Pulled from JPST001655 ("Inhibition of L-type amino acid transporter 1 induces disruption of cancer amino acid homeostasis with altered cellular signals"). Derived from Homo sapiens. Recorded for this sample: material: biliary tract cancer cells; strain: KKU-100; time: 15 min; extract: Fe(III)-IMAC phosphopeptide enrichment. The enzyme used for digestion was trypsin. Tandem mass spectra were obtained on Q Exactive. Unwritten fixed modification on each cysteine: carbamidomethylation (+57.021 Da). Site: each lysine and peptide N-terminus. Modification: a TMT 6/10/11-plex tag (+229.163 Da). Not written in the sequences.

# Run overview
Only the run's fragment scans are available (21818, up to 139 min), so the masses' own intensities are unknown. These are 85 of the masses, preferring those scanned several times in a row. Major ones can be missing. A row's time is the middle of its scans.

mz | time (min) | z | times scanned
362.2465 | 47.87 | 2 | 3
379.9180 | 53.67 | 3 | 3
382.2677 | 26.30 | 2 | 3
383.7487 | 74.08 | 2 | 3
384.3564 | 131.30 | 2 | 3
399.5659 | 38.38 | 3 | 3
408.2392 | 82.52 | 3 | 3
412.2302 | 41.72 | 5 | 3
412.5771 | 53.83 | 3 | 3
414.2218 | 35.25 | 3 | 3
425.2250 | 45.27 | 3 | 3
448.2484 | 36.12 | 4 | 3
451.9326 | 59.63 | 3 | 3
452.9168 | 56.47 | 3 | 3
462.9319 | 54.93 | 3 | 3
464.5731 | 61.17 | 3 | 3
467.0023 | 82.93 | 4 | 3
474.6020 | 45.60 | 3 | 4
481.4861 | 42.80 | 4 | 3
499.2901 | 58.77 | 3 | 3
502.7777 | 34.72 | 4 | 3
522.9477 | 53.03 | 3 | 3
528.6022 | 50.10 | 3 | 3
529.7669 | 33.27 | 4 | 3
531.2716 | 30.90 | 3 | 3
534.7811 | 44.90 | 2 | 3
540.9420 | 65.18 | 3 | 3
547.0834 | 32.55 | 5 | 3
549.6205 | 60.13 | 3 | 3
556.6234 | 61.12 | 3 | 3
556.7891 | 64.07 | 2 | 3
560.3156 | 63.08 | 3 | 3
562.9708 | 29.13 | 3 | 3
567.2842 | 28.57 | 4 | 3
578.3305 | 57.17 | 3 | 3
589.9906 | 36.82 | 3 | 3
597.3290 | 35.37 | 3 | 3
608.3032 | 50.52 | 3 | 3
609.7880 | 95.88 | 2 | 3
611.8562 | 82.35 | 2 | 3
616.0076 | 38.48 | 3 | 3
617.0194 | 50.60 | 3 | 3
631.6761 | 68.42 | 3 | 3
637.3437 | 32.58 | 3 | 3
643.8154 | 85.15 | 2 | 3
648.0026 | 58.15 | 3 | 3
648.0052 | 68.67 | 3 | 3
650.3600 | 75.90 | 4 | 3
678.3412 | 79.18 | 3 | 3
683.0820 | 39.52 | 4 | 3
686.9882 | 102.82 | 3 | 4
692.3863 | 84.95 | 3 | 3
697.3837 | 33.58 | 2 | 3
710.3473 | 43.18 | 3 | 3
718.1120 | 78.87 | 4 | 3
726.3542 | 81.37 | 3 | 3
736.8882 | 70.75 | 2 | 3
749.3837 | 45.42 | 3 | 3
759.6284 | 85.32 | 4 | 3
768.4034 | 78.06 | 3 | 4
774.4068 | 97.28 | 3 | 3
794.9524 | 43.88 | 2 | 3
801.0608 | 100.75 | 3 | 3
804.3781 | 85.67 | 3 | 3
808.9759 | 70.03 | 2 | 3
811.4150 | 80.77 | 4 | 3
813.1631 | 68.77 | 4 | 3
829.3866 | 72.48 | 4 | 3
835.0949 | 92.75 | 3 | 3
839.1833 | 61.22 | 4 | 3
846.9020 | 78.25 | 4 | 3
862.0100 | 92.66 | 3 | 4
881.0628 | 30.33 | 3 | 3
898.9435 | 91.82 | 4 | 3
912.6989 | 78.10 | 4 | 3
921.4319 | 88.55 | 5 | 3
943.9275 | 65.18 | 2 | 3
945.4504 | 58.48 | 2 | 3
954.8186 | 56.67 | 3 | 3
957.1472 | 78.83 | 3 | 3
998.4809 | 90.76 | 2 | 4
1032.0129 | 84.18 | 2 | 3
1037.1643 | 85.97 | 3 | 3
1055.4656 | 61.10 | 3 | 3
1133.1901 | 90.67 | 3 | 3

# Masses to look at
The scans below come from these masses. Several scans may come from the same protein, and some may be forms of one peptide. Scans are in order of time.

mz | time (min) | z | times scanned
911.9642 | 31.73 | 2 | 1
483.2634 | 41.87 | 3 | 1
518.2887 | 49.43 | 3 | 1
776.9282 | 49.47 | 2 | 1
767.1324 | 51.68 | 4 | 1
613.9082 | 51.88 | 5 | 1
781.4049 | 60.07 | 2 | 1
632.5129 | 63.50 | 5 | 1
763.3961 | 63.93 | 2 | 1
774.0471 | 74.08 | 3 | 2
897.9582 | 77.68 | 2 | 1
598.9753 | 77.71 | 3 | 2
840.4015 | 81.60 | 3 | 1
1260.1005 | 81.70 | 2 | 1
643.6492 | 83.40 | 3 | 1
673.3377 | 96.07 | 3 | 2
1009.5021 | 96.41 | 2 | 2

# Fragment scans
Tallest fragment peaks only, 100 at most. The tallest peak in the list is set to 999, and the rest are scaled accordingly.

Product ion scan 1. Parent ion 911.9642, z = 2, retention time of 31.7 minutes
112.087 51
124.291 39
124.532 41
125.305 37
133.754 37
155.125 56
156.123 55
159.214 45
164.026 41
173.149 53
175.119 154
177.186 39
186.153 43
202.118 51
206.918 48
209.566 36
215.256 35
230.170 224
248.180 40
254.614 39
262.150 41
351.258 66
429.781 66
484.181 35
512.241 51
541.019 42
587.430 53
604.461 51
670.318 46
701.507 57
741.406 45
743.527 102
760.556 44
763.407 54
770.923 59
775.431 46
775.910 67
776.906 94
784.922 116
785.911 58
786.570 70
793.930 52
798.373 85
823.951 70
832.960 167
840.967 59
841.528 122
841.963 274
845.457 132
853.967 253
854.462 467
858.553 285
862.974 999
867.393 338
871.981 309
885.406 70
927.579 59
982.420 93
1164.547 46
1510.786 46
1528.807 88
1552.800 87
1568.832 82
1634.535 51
Identified fragments: {"175.119": "y1 +R", "262.150": "y2 +S", "512.241": "y4 +YS", "670.318": "y6 +GT", "798.373": "y7 +Q", "587.430": "b1 +K", "743.527": "b2 +R", "858.553": "b3 +D", "867.393": "y8-H3PO4", "982.420": "y9-H3PO4", "841.528": "b3-NH3", "927.579": "b4-H3PO4", "862.974": "parent-H3PO4^2", "112.087": "immonium R-NH3", "230.170": "intact tag"}
Leading candidate: KRDS[Phospho]QGTYSSR, probability 99%
Source protein: 182 kDa tankyrase-1-binding protein (TNKS1BP1, Q9C0C2)

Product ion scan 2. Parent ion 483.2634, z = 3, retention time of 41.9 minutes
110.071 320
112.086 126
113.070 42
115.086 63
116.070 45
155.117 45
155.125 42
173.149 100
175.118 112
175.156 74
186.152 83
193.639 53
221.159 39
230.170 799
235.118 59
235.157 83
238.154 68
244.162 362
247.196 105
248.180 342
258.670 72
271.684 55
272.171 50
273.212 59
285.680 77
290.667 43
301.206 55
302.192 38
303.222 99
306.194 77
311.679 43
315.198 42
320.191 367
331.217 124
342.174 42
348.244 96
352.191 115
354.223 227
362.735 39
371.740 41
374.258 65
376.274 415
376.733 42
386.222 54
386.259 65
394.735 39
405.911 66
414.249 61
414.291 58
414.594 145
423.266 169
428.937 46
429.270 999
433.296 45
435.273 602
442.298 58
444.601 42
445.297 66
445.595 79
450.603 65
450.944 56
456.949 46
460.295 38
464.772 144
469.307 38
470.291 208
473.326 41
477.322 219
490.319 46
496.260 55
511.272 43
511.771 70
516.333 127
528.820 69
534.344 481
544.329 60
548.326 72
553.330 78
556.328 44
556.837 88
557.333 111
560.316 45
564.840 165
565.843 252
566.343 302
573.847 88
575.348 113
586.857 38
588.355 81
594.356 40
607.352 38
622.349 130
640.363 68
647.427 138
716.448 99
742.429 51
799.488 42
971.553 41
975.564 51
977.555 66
Identified fragments: {"376.274": "y1 +K", "477.322": "y2 +T", "534.344": "y3 +G", "647.427": "y4 +L", "331.217": "b1 +T", "244.162": "b2^2 +R", "460.295": "y2-NH3", "516.333": "y3-H2O", "258.670": "y3-H2O^2", "716.448": "y5-H3PO4", "469.307": "b2-H2O", "470.291": "b2-NH3", "235.157": "b2-H2O^2", "352.191": "b4-H3PO4^2", "303.222": "a1", "450.603": "parent-H3PO4^3", "112.086": "immonium R-NH3", "230.170": "intact tag"}
Leading candidate: TRM[Oxidation]S[Phospho]LGTK, probability 99%
Source protein: 182 kDa tankyrase-1-binding protein (TNKS1BP1, Q9C0C2)

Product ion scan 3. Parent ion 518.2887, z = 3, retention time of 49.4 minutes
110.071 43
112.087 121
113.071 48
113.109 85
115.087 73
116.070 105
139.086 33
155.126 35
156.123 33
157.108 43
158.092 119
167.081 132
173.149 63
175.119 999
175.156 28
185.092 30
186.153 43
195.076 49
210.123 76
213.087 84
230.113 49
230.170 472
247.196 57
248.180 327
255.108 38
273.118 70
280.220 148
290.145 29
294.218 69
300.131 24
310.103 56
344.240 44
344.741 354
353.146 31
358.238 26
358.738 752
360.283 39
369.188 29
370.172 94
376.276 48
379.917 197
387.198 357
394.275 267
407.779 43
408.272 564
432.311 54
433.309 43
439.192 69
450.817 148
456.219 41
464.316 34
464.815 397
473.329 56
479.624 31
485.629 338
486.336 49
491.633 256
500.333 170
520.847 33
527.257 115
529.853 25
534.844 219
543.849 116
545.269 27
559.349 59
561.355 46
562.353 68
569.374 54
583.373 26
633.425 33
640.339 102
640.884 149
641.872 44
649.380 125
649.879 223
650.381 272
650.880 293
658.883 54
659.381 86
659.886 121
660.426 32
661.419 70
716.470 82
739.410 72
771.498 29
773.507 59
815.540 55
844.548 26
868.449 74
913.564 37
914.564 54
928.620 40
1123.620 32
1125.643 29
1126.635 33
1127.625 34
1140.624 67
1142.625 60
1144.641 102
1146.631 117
Identified fragments: {"175.119": "y1 +R", "290.145": "y2 +D", "387.198": "y3 +P", "294.218": "b1^2 +K", "716.470": "b2 +E", "358.738": "b2^2", "815.540": "b3 +V", "408.272": "b3^2", "928.620": "b4 +L", "464.815": "b4^2", "500.333": "b5^2 +A", "157.108": "y1-H2O", "158.092": "y1-NH3", "273.118": "y2-NH3", "369.188": "y3-H2O", "370.172": "y3-NH3", "456.219": "y4-H3PO4", "527.257": "y5-H3PO4", "640.339": "y6-H3PO4", "739.410": "y7-H3PO4", "868.449": "y8-H3PO4", "534.844": "b6-H3PO4^2", "583.373": "b7-H3PO4^2", "640.884": "b8-H3PO4^2", "485.629": "parent-H3PO4^3", "185.092": "int(PD-CO)", "213.087": "int(PD)", "112.087": "immonium R-NH3", "230.170": "intact tag"}
Leading candidate: KEVLAS[Phospho]PDR, probability 99%
Source protein: 182 kDa tankyrase-1-binding protein (TNKS1BP1, Q9C0C2)

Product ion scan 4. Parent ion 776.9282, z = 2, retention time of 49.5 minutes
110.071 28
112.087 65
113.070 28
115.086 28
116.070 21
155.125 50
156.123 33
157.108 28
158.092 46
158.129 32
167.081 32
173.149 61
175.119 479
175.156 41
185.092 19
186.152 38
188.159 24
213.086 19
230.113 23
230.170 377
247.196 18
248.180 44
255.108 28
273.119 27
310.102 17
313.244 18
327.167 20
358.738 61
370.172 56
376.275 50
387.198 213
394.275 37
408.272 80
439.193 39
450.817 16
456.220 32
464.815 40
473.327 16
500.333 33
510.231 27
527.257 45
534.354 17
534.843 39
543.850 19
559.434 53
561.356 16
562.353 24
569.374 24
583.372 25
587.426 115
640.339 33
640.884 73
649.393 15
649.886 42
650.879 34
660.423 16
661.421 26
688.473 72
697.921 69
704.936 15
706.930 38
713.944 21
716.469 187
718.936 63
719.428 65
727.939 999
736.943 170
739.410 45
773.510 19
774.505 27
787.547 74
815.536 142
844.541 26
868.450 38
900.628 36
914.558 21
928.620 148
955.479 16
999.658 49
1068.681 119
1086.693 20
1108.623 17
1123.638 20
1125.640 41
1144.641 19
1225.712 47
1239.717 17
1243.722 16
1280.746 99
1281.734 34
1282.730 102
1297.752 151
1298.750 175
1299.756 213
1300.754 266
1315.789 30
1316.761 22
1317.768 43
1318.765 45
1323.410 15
Same neutral mass as scan 3, in a different charge state and at about the same time. Recurring here: that scan's b2, b3, b4, b4^2, b5^2, y1 and y3.
Identified fragments: {"175.119": "y1 +R", "387.198": "y3 +PD", "587.426": "b1 +K", "716.469": "b2 +E", "815.536": "b3 +V", "928.620": "b4 +L", "464.815": "b4^2", "999.658": "b5 +A", "500.333": "b5^2", "157.108": "y1-H2O", "158.092": "y1-NH3", "273.119": "y2-NH3", "370.172": "y3-NH3", "456.220": "y4-H3PO4", "527.257": "y5-H3PO4", "640.339": "y6-H3PO4", "739.410": "y7-H3PO4", "868.450": "y8-H3PO4", "1068.681": "b6-H3PO4", "534.843": "b6-H3PO4^2", "583.372": "b7-H3PO4^2", "640.884": "b8-H3PO4^2", "559.434": "a1", "688.473": "a2", "787.547": "a3", "900.628": "a4", "727.939": "parent-H3PO4^2", "185.092": "int(PD-CO)", "213.086": "int(PD)", "112.087": "immonium R-NH3", "230.170": "intact tag"}
Leading candidate: KEVLAS[Phospho]PDR, probability 99%
Source protein: 182 kDa tankyrase-1-binding protein (TNKS1BP1, Q9C0C2)

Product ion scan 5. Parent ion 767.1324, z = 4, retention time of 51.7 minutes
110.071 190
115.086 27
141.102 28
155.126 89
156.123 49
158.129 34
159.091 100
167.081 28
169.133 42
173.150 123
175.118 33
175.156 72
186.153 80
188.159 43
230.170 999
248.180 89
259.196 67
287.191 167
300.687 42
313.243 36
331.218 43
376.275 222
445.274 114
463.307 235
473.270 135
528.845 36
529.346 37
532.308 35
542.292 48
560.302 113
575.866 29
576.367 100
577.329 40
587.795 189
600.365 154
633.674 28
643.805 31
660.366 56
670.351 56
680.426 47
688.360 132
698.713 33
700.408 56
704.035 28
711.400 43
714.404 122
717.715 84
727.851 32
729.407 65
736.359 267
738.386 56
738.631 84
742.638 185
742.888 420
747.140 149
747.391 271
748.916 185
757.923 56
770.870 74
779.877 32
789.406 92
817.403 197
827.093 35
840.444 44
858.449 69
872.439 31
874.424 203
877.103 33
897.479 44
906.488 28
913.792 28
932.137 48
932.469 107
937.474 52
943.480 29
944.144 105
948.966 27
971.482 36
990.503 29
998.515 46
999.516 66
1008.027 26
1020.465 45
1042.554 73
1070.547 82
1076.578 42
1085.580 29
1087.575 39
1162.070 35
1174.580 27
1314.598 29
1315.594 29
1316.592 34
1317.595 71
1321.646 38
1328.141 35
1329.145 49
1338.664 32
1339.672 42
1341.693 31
Identified fragments: {"376.275": "y1 +K", "463.307": "y2 +S", "600.365": "y3 +H", "300.687": "y3^2", "729.407": "y4 +E", "858.449": "y5 +E", "1174.580": "y7 +CR", "587.795": "y7^2", "736.359": "y10^2 +PAE", "287.191": "b1 +G", "473.270": "b2 +W", "560.302": "b3 +S", "688.360": "b4 +Q", "817.403": "b5 +E", "874.424": "b6 +G", "971.482": "b7 +P", "1070.547": "b8 +V", "714.404": "b9^2 +K", "711.400": "y4-H2O", "840.444": "y5-H2O", "643.805": "y8-NH3^2", "727.851": "y10-NH3^2", "770.870": "y11-H3PO4^2", "542.292": "b3-H2O", "670.351": "b4-H2O", "748.916": "b10-H3PO4^2", "897.479": "b13-H3PO4^2", "259.196": "a1", "445.274": "a2", "532.308": "a3", "660.366": "a4", "789.406": "a5", "943.480": "a7", "1042.554": "a8", "742.638": "parent-H3PO4^4", "110.071": "immonium H", "159.091": "immonium W", "230.170": "intact tag", "742.888": "parent-H3PO4^4 M+1"}
Leading candidate: GWSQEGPVKS[Phospho]PAECREEHSK, probability 99%
Source protein: 182 kDa tankyrase-1-binding protein (TNKS1BP1, Q9C0C2)

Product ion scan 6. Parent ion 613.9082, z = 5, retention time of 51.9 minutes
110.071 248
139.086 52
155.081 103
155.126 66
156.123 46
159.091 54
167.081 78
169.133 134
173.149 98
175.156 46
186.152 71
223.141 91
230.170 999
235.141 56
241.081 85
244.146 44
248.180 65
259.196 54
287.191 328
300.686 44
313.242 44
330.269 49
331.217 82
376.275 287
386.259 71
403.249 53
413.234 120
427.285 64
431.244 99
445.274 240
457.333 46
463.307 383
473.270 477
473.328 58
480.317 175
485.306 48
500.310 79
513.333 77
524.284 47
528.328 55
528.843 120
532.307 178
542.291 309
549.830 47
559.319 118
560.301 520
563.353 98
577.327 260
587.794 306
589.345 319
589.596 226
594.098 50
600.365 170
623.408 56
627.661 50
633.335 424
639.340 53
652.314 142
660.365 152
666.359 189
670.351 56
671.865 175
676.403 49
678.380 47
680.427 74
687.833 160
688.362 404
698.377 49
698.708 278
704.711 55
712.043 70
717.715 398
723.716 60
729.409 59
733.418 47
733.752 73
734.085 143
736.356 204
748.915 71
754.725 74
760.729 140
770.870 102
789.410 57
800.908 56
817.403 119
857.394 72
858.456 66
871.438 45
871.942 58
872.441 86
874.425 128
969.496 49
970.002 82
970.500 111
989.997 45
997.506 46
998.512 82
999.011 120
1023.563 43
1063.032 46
Same neutral mass as scan 5, in a different charge state and at about the same time. Recurring here: scan 5's y1, y2, y3, y3^2, y4, y5, y7^2 and y10^2.
Identified fragments: {"376.275": "y1 +K", "463.307": "y2 +S", "600.365": "y3 +H", "300.686": "y3^2", "729.409": "y4 +E", "858.456": "y5 +E", "587.794": "y7^2 +CR", "652.314": "y8^2 +E", "687.833": "y9^2 +A", "736.356": "y10^2 +P", "287.191": "b1 +G", "473.270": "b2 +W", "560.301": "b3 +S", "688.362": "b4 +Q", "817.403": "b5 +E", "874.425": "b6 +G", "770.870": "y11-H3PO4^2", "542.291": "b3-H2O", "670.351": "b4-H2O", "857.394": "b6-NH3", "748.915": "b10-H3PO4^2", "259.196": "a1", "445.274": "a2", "532.307": "a3", "660.365": "a4", "789.410": "a5", "110.071": "immonium H", "159.091": "immonium W", "230.170": "intact tag"}
Leading candidate: GWSQEGPVKS[Phospho]PAECREEHSK, probability 99%
Source protein: 182 kDa tankyrase-1-binding protein (TNKS1BP1, Q9C0C2)

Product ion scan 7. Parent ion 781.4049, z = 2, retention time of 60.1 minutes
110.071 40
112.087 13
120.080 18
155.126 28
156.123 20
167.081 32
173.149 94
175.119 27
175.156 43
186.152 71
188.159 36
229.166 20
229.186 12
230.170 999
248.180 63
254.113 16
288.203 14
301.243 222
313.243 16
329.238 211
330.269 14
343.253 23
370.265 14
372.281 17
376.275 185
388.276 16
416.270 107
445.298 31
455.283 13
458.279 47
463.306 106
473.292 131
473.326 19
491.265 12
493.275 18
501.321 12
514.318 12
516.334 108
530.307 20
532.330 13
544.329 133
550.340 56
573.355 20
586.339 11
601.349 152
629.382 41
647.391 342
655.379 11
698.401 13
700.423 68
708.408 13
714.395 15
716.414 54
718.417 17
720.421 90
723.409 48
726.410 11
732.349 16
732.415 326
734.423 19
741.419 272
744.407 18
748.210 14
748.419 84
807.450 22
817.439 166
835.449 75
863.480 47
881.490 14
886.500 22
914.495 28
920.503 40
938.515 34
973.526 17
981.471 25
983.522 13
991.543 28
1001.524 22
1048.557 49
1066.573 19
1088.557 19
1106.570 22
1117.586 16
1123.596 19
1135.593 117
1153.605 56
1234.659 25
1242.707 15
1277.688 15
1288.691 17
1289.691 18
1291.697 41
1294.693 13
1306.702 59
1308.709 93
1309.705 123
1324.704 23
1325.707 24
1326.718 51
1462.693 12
Identified fragments: {"376.275": "y1 +K", "463.306": "y2 +S", "550.340": "y3 +S", "647.391": "y4 +P", "329.238": "b1 +V", "416.270": "b2 +S", "473.292": "b3 +G", "544.329": "b4 +A", "601.349": "b5 +G", "748.419": "b6 +F", "532.330": "y3-H2O", "629.382": "y4-H2O", "716.414": "y5-H3PO4", "863.480": "y6-H3PO4", "920.503": "y7-H3PO4", "991.543": "y8-H3PO4", "1048.557": "y9-H3PO4", "1135.593": "y10-H3PO4", "455.283": "b3-H2O", "817.439": "b7-H3PO4", "914.495": "b8-H3PO4", "1001.524": "b9-H3PO4", "1088.557": "b10-H3PO4", "301.243": "a1", "388.276": "a2", "445.298": "a3", "516.334": "a4", "573.355": "a5", "720.421": "a6", "732.415": "parent-H3PO4^2", "120.080": "immonium F", "230.170": "intact tag"}
Leading candidate: VSGAGFS[Phospho]PSSK, probability 99%
Source protein: 182 kDa tankyrase-1-binding protein (TNKS1BP1, Q9C0C2)

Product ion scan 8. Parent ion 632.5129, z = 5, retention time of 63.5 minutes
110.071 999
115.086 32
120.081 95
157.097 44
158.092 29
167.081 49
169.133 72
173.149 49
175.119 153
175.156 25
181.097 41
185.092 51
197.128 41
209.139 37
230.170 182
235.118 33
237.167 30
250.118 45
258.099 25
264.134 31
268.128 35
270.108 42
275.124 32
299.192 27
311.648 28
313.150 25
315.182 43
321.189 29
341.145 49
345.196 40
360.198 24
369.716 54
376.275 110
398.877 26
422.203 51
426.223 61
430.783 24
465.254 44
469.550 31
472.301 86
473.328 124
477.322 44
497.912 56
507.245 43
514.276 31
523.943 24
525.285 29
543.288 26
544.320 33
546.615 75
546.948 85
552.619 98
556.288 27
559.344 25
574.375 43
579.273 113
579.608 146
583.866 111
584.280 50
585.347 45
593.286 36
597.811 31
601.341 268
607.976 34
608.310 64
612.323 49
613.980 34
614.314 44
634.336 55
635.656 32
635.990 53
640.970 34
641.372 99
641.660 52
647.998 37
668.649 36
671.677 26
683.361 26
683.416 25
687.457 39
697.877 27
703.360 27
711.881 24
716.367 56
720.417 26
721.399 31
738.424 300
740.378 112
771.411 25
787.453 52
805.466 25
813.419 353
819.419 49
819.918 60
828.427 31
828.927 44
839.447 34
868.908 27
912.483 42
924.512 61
Identified fragments: {"175.119": "y1 +R", "360.198": "y3 +GQ", "544.320": "y5 +AL", "601.341": "y6 +G", "716.367": "y7 +D", "813.419": "y8 +P", "703.360": "y14^2", "345.196": "b1 +D", "315.182": "b4^2 +AGR", "469.550": "b12^3", "507.245": "b13^3 +L", "158.092": "y1-NH3", "612.323": "b4-NH3", "597.811": "b10-H3PO4^2", "828.427": "b15-H3PO4^2", "868.908": "b15-NH3^2", "270.108": "int(PDG)", "341.145": "int(PDGA)", "110.071": "immonium H", "120.081": "immonium F", "230.170": "intact tag", "828.927": "b15-H3PO4^2 M+1"}
Leading candidate: DAGRPGERGS[Phospho]GGLFSPSTAHVPDGALGQR, probability 55% or DAGRPGERGSGGLFS[Phospho]PSTAHVPDGALGQR, probability 40%
The doubt is over which residue is modified.
Source protein: 182 kDa tankyrase-1-binding protein (TNKS1BP1, Q9C0C2)

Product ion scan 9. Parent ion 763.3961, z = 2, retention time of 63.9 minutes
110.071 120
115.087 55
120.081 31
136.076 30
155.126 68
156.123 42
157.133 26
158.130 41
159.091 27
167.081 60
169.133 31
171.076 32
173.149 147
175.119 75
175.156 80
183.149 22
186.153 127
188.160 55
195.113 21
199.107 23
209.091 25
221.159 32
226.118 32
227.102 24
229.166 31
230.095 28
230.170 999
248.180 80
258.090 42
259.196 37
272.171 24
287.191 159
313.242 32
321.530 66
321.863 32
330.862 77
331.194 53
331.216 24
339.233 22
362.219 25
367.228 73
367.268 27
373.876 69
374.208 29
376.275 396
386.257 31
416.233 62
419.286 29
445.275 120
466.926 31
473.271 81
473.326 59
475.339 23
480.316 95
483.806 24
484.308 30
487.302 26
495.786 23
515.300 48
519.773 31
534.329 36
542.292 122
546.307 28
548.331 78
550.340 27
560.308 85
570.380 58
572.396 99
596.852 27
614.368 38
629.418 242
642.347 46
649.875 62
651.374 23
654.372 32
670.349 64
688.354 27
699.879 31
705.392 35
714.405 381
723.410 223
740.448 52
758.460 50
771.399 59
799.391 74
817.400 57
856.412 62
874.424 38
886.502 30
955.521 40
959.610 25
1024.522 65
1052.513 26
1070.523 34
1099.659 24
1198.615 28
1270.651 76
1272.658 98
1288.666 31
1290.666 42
Relative to scan 5, the neutral mass is about 1539.72 Da lighter. Recurring here: scan 5's b1, b2 and y1.
Identified fragments: {"376.275": "y1 +K", "475.339": "y2 +V", "572.396": "y3 +P", "629.418": "y4 +G", "758.460": "y5 +E", "287.191": "b1 +G", "473.271": "b2 +W", "740.448": "y5-H2O", "542.292": "b3-H3PO4", "670.349": "b4-H3PO4", "799.391": "b5-H3PO4", "856.412": "b6-H3PO4", "259.196": "a1", "445.275": "a2", "714.405": "parent-H3PO4^2", "159.091": "immonium W", "230.170": "intact tag"}
Leading candidate: GWS[Phospho]QEGPVK, probability 99%
Source protein: 182 kDa tankyrase-1-binding protein (TNKS1BP1, Q9C0C2)

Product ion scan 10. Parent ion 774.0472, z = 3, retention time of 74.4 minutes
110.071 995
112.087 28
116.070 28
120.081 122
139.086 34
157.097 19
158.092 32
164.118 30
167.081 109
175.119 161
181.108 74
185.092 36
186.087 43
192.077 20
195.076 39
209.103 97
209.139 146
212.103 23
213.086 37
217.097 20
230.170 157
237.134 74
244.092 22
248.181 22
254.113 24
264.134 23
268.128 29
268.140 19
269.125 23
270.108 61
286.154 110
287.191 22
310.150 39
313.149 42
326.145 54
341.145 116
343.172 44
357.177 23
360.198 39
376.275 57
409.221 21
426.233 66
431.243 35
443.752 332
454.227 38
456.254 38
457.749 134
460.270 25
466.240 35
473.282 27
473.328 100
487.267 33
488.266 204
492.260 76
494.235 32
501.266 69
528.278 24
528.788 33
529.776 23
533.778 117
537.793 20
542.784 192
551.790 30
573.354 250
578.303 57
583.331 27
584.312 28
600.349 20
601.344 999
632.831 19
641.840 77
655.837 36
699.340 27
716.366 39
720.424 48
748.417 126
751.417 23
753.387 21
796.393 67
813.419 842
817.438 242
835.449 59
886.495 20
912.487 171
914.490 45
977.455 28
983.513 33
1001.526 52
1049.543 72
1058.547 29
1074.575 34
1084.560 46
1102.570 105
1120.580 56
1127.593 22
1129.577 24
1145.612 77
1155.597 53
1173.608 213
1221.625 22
Identified fragments: {"175.119": "y1 +R", "360.198": "y3 +GQ", "473.282": "y4 +L", "716.366": "y7 +DGA", "813.419": "y8 +P", "912.487": "y9 +V", "1049.543": "y10 +H", "1120.580": "y11 +A", "1221.625": "y12 +T", "287.191": "b1 +G", "431.243": "b3 +SG", "488.266": "b4 +G", "601.344": "b5 +L", "748.417": "b6 +F", "158.092": "y1-NH3", "343.172": "y3-NH3", "456.254": "y4-NH3", "584.312": "y6-NH3", "699.340": "y7-NH3", "796.393": "y8-NH3", "551.790": "y11-H2O^2", "817.438": "b7-H3PO4", "914.490": "b8-H3PO4", "1001.526": "b9-H3PO4", "1102.570": "b10-H3PO4", "1173.608": "b11-H3PO4", "655.837": "b12-H3PO4^2", "460.270": "a4", "573.354": "a5", "720.424": "a6", "157.097": "int(PS-CO)", "167.081": "int(PS-H2O)", "181.108": "int(AH-CO)", "185.092": "int(PS)", "186.087": "int(GQ)", "209.103": "int(AH)", "209.139": "int(HV-CO)", "213.086": "int(PD)", "237.134": "int(HV)", "244.092": "int(DGA)", "270.108": "int(PDG)", "310.150": "int(TAH)", "341.145": "int(PDGA)", "357.177": "int(PSTA)", "409.221": "int(TAHV)", "454.227": "int(PDGAL)", "494.235": "int(PSTAH)", "110.071": "immonium H", "112.087": "immonium R-NH3", "120.081": "immonium F", "230.170": "intact tag"}
Leading candidate: GSGGLFS[Phospho]PSTAHVPDGALGQR, probability 75% or GSGGLFSPS[Phospho]TAHVPDGALGQR, probability 25%
The doubt is over which residue is modified.
Source protein: 182 kDa tankyrase-1-binding protein (TNKS1BP1, Q9C0C2)

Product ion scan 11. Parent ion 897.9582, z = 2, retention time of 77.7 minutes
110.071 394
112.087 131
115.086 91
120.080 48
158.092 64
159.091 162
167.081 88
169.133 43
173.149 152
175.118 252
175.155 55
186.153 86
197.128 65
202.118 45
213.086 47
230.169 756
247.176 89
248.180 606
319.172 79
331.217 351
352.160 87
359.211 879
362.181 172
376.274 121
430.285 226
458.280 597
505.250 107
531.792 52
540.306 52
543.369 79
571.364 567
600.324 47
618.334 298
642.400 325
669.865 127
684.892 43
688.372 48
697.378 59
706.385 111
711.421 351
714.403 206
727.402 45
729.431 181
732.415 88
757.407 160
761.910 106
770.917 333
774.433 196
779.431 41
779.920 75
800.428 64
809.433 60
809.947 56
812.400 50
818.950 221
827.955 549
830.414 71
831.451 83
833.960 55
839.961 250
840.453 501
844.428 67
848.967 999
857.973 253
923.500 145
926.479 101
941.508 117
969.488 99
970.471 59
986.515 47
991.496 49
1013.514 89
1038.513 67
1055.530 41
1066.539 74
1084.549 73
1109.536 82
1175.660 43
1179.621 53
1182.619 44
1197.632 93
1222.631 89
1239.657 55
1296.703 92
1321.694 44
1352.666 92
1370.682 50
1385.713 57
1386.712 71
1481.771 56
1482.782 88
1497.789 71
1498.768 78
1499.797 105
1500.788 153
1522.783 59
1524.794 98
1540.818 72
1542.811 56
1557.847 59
Identified fragments: {"175.118": "y1 +R", "319.172": "y3 +GS", "505.250": "y4 +W", "618.334": "y5 +L", "774.433": "y6 +R", "986.515": "y8 +PD", "359.211": "b1 +E", "458.280": "b2 +V", "571.364": "b3 +L", "642.400": "b4 +A", "158.092": "y1-NH3", "600.324": "y5-H2O", "757.407": "y6-NH3", "969.488": "y8-NH3", "1055.530": "y9-H3PO4", "1239.657": "y11-H3PO4", "669.865": "y12-H3PO4^2", "711.421": "b5-H3PO4", "923.500": "b7-H3PO4", "540.306": "b8-H3PO4^2", "761.910": "b12-H3PO4^2", "331.217": "a1", "430.285": "a2", "543.369": "a3", "848.967": "parent-H3PO4^2", "213.086": "int(PD)", "112.087": "immonium R-NH3", "159.091": "immonium W", "230.169": "intact tag"}
Leading candidate: EVLAS[Phospho]PDRLWGSR, probability 99%
Source protein: 182 kDa tankyrase-1-binding protein (TNKS1BP1, Q9C0C2)

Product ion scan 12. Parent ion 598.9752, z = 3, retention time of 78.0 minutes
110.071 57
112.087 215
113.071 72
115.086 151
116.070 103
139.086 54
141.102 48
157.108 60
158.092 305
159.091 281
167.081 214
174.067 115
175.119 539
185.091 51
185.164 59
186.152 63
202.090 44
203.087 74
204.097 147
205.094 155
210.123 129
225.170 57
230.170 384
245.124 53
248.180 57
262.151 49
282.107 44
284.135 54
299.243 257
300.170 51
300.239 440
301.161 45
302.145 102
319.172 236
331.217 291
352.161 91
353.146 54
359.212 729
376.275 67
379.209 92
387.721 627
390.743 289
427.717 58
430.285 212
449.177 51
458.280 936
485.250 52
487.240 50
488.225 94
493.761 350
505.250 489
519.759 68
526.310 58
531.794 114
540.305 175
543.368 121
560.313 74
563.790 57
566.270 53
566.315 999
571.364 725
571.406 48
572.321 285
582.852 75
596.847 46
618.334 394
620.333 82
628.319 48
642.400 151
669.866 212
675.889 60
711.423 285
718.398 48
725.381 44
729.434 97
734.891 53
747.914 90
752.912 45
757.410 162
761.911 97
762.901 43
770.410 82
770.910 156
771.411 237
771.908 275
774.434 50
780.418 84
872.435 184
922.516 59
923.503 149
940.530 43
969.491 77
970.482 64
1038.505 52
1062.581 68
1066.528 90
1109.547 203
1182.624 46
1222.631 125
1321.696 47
The same neutral mass as scan 11, at another charge and at about the same time. The peaks in common include that scan's b2, b3, b4, y1, y3, y4, y5 and y6.
Identified fragments: {"175.119": "y1 +R", "262.151": "y2 +S", "319.172": "y3 +G", "505.250": "y4 +W", "618.334": "y5 +L", "774.434": "y6 +R", "387.721": "y6^2", "493.761": "y8^2 +PD", "359.212": "b1 +E", "458.280": "b2 +V", "571.364": "b3 +L", "642.400": "b4 +A", "157.108": "y1-H2O", "158.092": "y1-NH3", "245.124": "y2-NH3", "301.161": "y3-H2O", "302.145": "y3-NH3", "487.240": "y4-H2O", "488.225": "y4-NH3", "757.410": "y6-NH3", "379.209": "y6-NH3^2", "872.435": "y7-NH3", "969.491": "y8-NH3", "485.250": "y8-NH3^2", "563.790": "y10-H3PO4^2", "620.333": "y11-H3PO4^2", "669.866": "y12-H3PO4^2", "711.423": "b5-H3PO4", "923.503": "b7-H3PO4", "540.305": "b8-H3PO4^2", "596.847": "b9-H3PO4^2", "718.398": "b11-H3PO4^2", "761.911": "b12-H3PO4^2", "331.217": "a1", "430.285": "a2", "543.368": "a3", "566.315": "parent-H3PO4^3", "300.170": "int(LW)", "449.177": "int(LAS[Phospho]P)", "112.087": "immonium R-NH3", "159.091": "immonium W", "230.170": "intact tag"}
Leading candidate: EVLAS[Phospho]PDRLWGSR, probability 99%
Source protein: 182 kDa tankyrase-1-binding protein (TNKS1BP1, Q9C0C2)

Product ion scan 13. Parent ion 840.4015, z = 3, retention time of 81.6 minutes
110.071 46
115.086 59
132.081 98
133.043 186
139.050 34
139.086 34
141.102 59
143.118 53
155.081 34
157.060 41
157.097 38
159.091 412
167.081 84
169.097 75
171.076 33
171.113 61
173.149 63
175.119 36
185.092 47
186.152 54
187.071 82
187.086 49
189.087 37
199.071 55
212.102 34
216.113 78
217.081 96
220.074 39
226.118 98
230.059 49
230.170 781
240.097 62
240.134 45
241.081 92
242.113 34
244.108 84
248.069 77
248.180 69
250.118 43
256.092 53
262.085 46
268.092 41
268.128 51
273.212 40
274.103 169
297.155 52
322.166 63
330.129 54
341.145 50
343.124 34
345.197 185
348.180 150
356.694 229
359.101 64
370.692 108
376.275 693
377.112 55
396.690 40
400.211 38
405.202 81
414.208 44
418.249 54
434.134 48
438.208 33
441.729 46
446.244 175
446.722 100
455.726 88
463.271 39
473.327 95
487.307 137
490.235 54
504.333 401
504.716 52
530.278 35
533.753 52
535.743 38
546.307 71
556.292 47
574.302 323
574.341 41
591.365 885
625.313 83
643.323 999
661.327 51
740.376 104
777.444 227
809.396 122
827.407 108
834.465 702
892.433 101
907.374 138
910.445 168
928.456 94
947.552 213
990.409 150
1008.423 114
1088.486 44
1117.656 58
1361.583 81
Identified fragments: {"376.275": "y1 +K", "504.333": "y2 +Q", "591.365": "y3 +S", "777.444": "y4 +W", "834.465": "y5 +G", "947.552": "y6 +L", "1117.656": "y8 +GL", "345.197": "b1 +D", "446.244": "b2 +T", "574.302": "b3 +Q", "487.307": "y2-NH3", "574.341": "y3-NH3", "556.292": "b3-H2O", "643.323": "b4-H3PO4", "740.376": "b5-H3PO4", "827.407": "b6-H3PO4", "907.374": "b6-H2O", "928.456": "b7-H3PO4", "1008.423": "b7-H2O", "1088.486": "b8-H3PO4", "1361.583": "b11-H3PO4", "418.249": "a2", "546.307": "a3", "143.118": "int(GL-CO)", "157.097": "int(PS-CO)", "167.081": "int(PS-H2O)", "171.076": "int(ST-H2O)", "171.113": "int(GL)", "185.092": "int(PS)", "187.071": "int(EG)", "189.087": "int(ST)", "199.071": "int(SE-H2O)", "216.113": "int(GW-CO)", "217.081": "int(SE)", "220.074": "int(CS-CO)", "230.059": "int(CS-H2O)", "244.108": "int(GW)", "248.069": "int(CS)", "256.092": "int(SEG-H2O)", "262.085": "int(TC)", "274.103": "int(SEG)", "359.101": "int(CSE-H2O)", "377.112": "int(CSE)", "434.134": "int(CSEG)", "133.043": "immonium C(cam)", "159.091": "immonium W", "230.170": "intact tag"}
Leading candidate: DTQS[Phospho]PSTCSEGLLGWSQK, probability 99%
Source protein: 182 kDa tankyrase-1-binding protein (TNKS1BP1, Q9C0C2)

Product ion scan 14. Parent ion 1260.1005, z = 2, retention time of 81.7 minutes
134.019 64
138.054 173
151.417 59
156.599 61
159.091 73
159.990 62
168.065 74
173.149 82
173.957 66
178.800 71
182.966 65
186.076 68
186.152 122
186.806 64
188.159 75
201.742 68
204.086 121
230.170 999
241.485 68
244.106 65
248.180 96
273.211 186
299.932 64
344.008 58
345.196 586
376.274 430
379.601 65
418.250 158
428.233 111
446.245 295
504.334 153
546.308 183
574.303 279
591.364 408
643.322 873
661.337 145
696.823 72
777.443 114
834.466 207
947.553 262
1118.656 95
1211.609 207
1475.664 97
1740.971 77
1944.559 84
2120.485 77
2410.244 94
The same neutral mass as scan 13, at another charge and at about the same time. A modification may sit on another residue here, which would move the fragments between the two sites. Recurring here: that scan's b2, b3, y1, y2, y3, y4, y5 and y6.
Identified fragments: {"376.274": "y1 +K", "504.334": "y2 +Q", "591.364": "y3 +S", "777.443": "y4 +W", "834.466": "y5 +G", "947.553": "y6 +L", "345.196": "b1 +D", "446.245": "b2 +T", "574.303": "b3 +Q", "661.337": "b4 +S", "428.233": "b2-H2O", "643.322": "b4-H2O", "418.250": "a2", "546.308": "a3", "244.106": "int(GW)", "159.091": "immonium W", "230.170": "intact tag"}
Leading candidate: DTQSPS[Phospho]TCSEGLLGWSQK, probability 55% or DTQSPST[Phospho]CSEGLLGWSQK, probability 20% or DTQSPSTCS[Phospho]EGLLGWSQK, probability 15% or DTQS[Phospho]PSTCSEGLLGWSQK, probability 10%
The doubt is over which residue is modified.
Source protein: 182 kDa tankyrase-1-binding protein (TNKS1BP1, Q9C0C2)

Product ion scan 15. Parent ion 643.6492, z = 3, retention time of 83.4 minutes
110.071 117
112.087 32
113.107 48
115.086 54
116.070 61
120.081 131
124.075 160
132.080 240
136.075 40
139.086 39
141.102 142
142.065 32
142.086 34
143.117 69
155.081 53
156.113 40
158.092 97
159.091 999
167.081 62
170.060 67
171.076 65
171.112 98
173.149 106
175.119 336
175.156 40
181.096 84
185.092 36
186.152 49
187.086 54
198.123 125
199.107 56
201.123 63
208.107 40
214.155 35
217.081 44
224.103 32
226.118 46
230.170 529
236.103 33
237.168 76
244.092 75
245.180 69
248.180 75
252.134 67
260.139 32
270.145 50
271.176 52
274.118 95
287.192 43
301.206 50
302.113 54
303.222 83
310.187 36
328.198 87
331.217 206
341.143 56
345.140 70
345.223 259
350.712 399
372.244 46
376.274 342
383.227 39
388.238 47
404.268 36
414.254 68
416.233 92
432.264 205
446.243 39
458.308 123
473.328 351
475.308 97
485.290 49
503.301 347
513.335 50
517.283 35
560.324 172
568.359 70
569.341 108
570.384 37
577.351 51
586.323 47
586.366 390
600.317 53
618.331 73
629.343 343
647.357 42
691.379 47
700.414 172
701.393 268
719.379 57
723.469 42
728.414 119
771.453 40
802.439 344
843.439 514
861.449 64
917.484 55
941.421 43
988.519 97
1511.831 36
Identified fragments: {"175.119": "y1 +R", "345.223": "y3 +GL", "458.308": "y4 +L", "586.366": "y5 +Q", "701.393": "y6 +D", "802.439": "y7 +T", "988.519": "y8 +W", "331.217": "b1 +T", "432.264": "b2 +T", "503.301": "b3 +A", "560.324": "b4 +G", "941.421": "b7 +S[Phospho]VD", "158.092": "y1-NH3", "271.176": "y2-NH3", "328.198": "y3-NH3", "569.341": "y5-NH3", "414.254": "b2-H2O", "485.290": "b3-H2O", "629.343": "b5-H3PO4", "728.414": "b6-H3PO4", "843.439": "b7-H3PO4", "303.222": "a1", "404.268": "a2", "475.308": "a3", "143.117": "int(LG-CO)", "171.112": "int(LG)", "217.081": "int(TD)", "244.092": "int(DQ)", "274.118": "int(DW-CO)", "302.113": "int(DW)", "345.140": "int(TDQ)", "112.087": "immonium R-NH3", "159.091": "immonium W", "230.170": "intact tag"}
Leading candidate: TTAGS[Phospho]VDWTDQLGLR, probability 99%
Source protein: 182 kDa tankyrase-1-binding protein (TNKS1BP1, Q9C0C2)

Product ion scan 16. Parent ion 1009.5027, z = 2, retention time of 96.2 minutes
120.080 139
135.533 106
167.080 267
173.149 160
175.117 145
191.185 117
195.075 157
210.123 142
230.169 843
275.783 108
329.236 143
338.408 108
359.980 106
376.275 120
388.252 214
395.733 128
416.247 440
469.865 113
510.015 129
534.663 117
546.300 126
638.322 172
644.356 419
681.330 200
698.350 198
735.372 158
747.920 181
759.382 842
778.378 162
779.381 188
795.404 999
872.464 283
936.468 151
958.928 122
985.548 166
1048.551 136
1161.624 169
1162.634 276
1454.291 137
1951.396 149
Identified fragments: {"175.117": "y1 +R", "698.350": "y8", "795.404": "y9 +P", "416.247": "b1 +W", "644.356": "b3 +LD", "759.382": "b4 +D", "872.464": "b5 +L", "985.548": "b6 +L", "681.330": "y8-NH3", "778.378": "y9-NH3", "1048.551": "y12-H3PO4", "1161.624": "y13-H3PO4", "388.252": "a1", "230.169": "intact tag"}
Leading candidate: WLDDLLAS[Phospho]PPPSGGGAR, probability 99%
Source protein: 182 kDa tankyrase-1-binding protein (TNKS1BP1, Q9C0C2)

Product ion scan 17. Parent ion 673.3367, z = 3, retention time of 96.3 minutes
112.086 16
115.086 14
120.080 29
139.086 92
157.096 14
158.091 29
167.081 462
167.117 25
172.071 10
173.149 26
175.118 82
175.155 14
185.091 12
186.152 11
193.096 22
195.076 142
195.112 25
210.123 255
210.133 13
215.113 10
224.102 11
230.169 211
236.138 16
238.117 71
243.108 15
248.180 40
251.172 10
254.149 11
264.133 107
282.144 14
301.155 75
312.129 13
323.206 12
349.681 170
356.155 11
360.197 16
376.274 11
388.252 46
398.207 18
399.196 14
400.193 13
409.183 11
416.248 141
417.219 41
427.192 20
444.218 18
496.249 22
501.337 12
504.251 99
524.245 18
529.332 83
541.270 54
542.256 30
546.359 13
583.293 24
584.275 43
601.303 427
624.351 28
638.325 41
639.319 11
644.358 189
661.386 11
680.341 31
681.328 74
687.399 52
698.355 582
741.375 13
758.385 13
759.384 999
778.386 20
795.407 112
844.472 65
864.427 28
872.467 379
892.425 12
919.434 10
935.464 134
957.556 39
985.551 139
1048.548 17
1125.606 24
Same neutral mass as scan 16, in a different charge state and at about the same time. Shared peaks include that scan's b1, b3, b4, b5, b6, y1, y8 and y9.
Identified fragments: {"175.118": "y1 +R", "360.197": "y4 +GGA", "417.219": "y5 +G", "504.251": "y6 +S", "601.303": "y7 +P", "301.155": "y7^2", "698.355": "y8 +P", "349.681": "y8^2", "795.407": "y9 +P", "398.207": "y9^2", "416.248": "b1 +W", "529.332": "b2 +L", "644.358": "b3 +D", "759.384": "b4 +D", "872.467": "b5 +L", "985.551": "b6 +L", "158.091": "y1-NH3", "400.193": "y5-NH3", "583.293": "y7-H2O", "584.275": "y7-NH3", "680.341": "y8-H2O", "681.328": "y8-NH3", "778.386": "y9-NH3", "864.427": "y10-H3PO4", "935.464": "y11-H3PO4", "1048.548": "y12-H3PO4", "741.375": "b4-H2O", "1125.606": "b8-H3PO4", "388.252": "a1", "501.337": "a2", "844.472": "a5", "957.556": "a6", "157.096": "int(PS-CO)", "167.081": "int(PS-H2O)", "167.117": "int(PP-CO)", "172.071": "int(GGG)", "185.091": "int(PS)", "195.112": "int(PP)", "243.108": "int(GGGA)", "264.133": "int(PPS-H2O)", "282.144": "int(PPS)", "356.155": "int(PSGGG)", "427.192": "int(PSGGGA)", "112.086": "immonium R-NH3", "230.169": "intact tag"}
Leading candidate: WLDDLLAS[Phospho]PPPSGGGAR, probability 99%
Source protein: 182 kDa tankyrase-1-binding protein (TNKS1BP1, Q9C0C2)

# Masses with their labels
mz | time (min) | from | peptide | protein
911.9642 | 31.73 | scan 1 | KRDS[Phospho]QGTYSSR | TNKS1BP1
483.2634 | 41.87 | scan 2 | TRM[Oxidation]S[Phospho]LGTK | TNKS1BP1
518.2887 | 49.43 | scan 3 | KEVLAS[Phospho]PDR | TNKS1BP1
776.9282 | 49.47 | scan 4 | KEVLAS[Phospho]PDR | TNKS1BP1
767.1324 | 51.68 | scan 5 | GWSQEGPVKS[Phospho]PAECREEHSK | TNKS1BP1
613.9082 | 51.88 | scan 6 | GWSQEGPVKS[Phospho]PAECREEHSK | TNKS1BP1
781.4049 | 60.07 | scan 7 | VSGAGFS[Phospho]PSSK | TNKS1BP1
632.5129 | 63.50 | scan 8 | DAGRPGERGS[Phospho]GGLFSPSTAHVPDGALGQR (site uncertain) | TNKS1BP1
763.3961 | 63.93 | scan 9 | GWS[Phospho]QEGPVK | TNKS1BP1
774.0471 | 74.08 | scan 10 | GSGGLFS[Phospho]PSTAHVPDGALGQR (site uncertain) | TNKS1BP1
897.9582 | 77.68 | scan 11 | EVLAS[Phospho]PDRLWGSR | TNKS1BP1
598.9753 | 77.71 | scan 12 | EVLAS[Phospho]PDRLWGSR | TNKS1BP1
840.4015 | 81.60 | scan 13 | DTQS[Phospho]PSTCSEGLLGWSQK | TNKS1BP1
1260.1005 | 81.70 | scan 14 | DTQSPS[Phospho]TCSEGLLGWSQK (site uncertain) | TNKS1BP1
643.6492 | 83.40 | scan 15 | TTAGS[Phospho]VDWTDQLGLR | TNKS1BP1
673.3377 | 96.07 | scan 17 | WLDDLLAS[Phospho]PPPSGGGAR | TNKS1BP1
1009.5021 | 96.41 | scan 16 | WLDDLLAS[Phospho]PPPSGGGAR | TNKS1BP1

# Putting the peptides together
- Scans 1, 2, 3, 4, 5, 6, 7, 8, 9, 10, 11, 12, 13, 14, 15, 16 and 17: 12 peptides of 182 kDa tankyrase-1-binding protein (TNKS1BP1, Q9C0C2). These scans cover residues 173-186, 219-238, 684-700, 709-726, 848-858, 1015-1043, 1132-1142, 1154-1168 and 1634-1641 of its 1729 residues.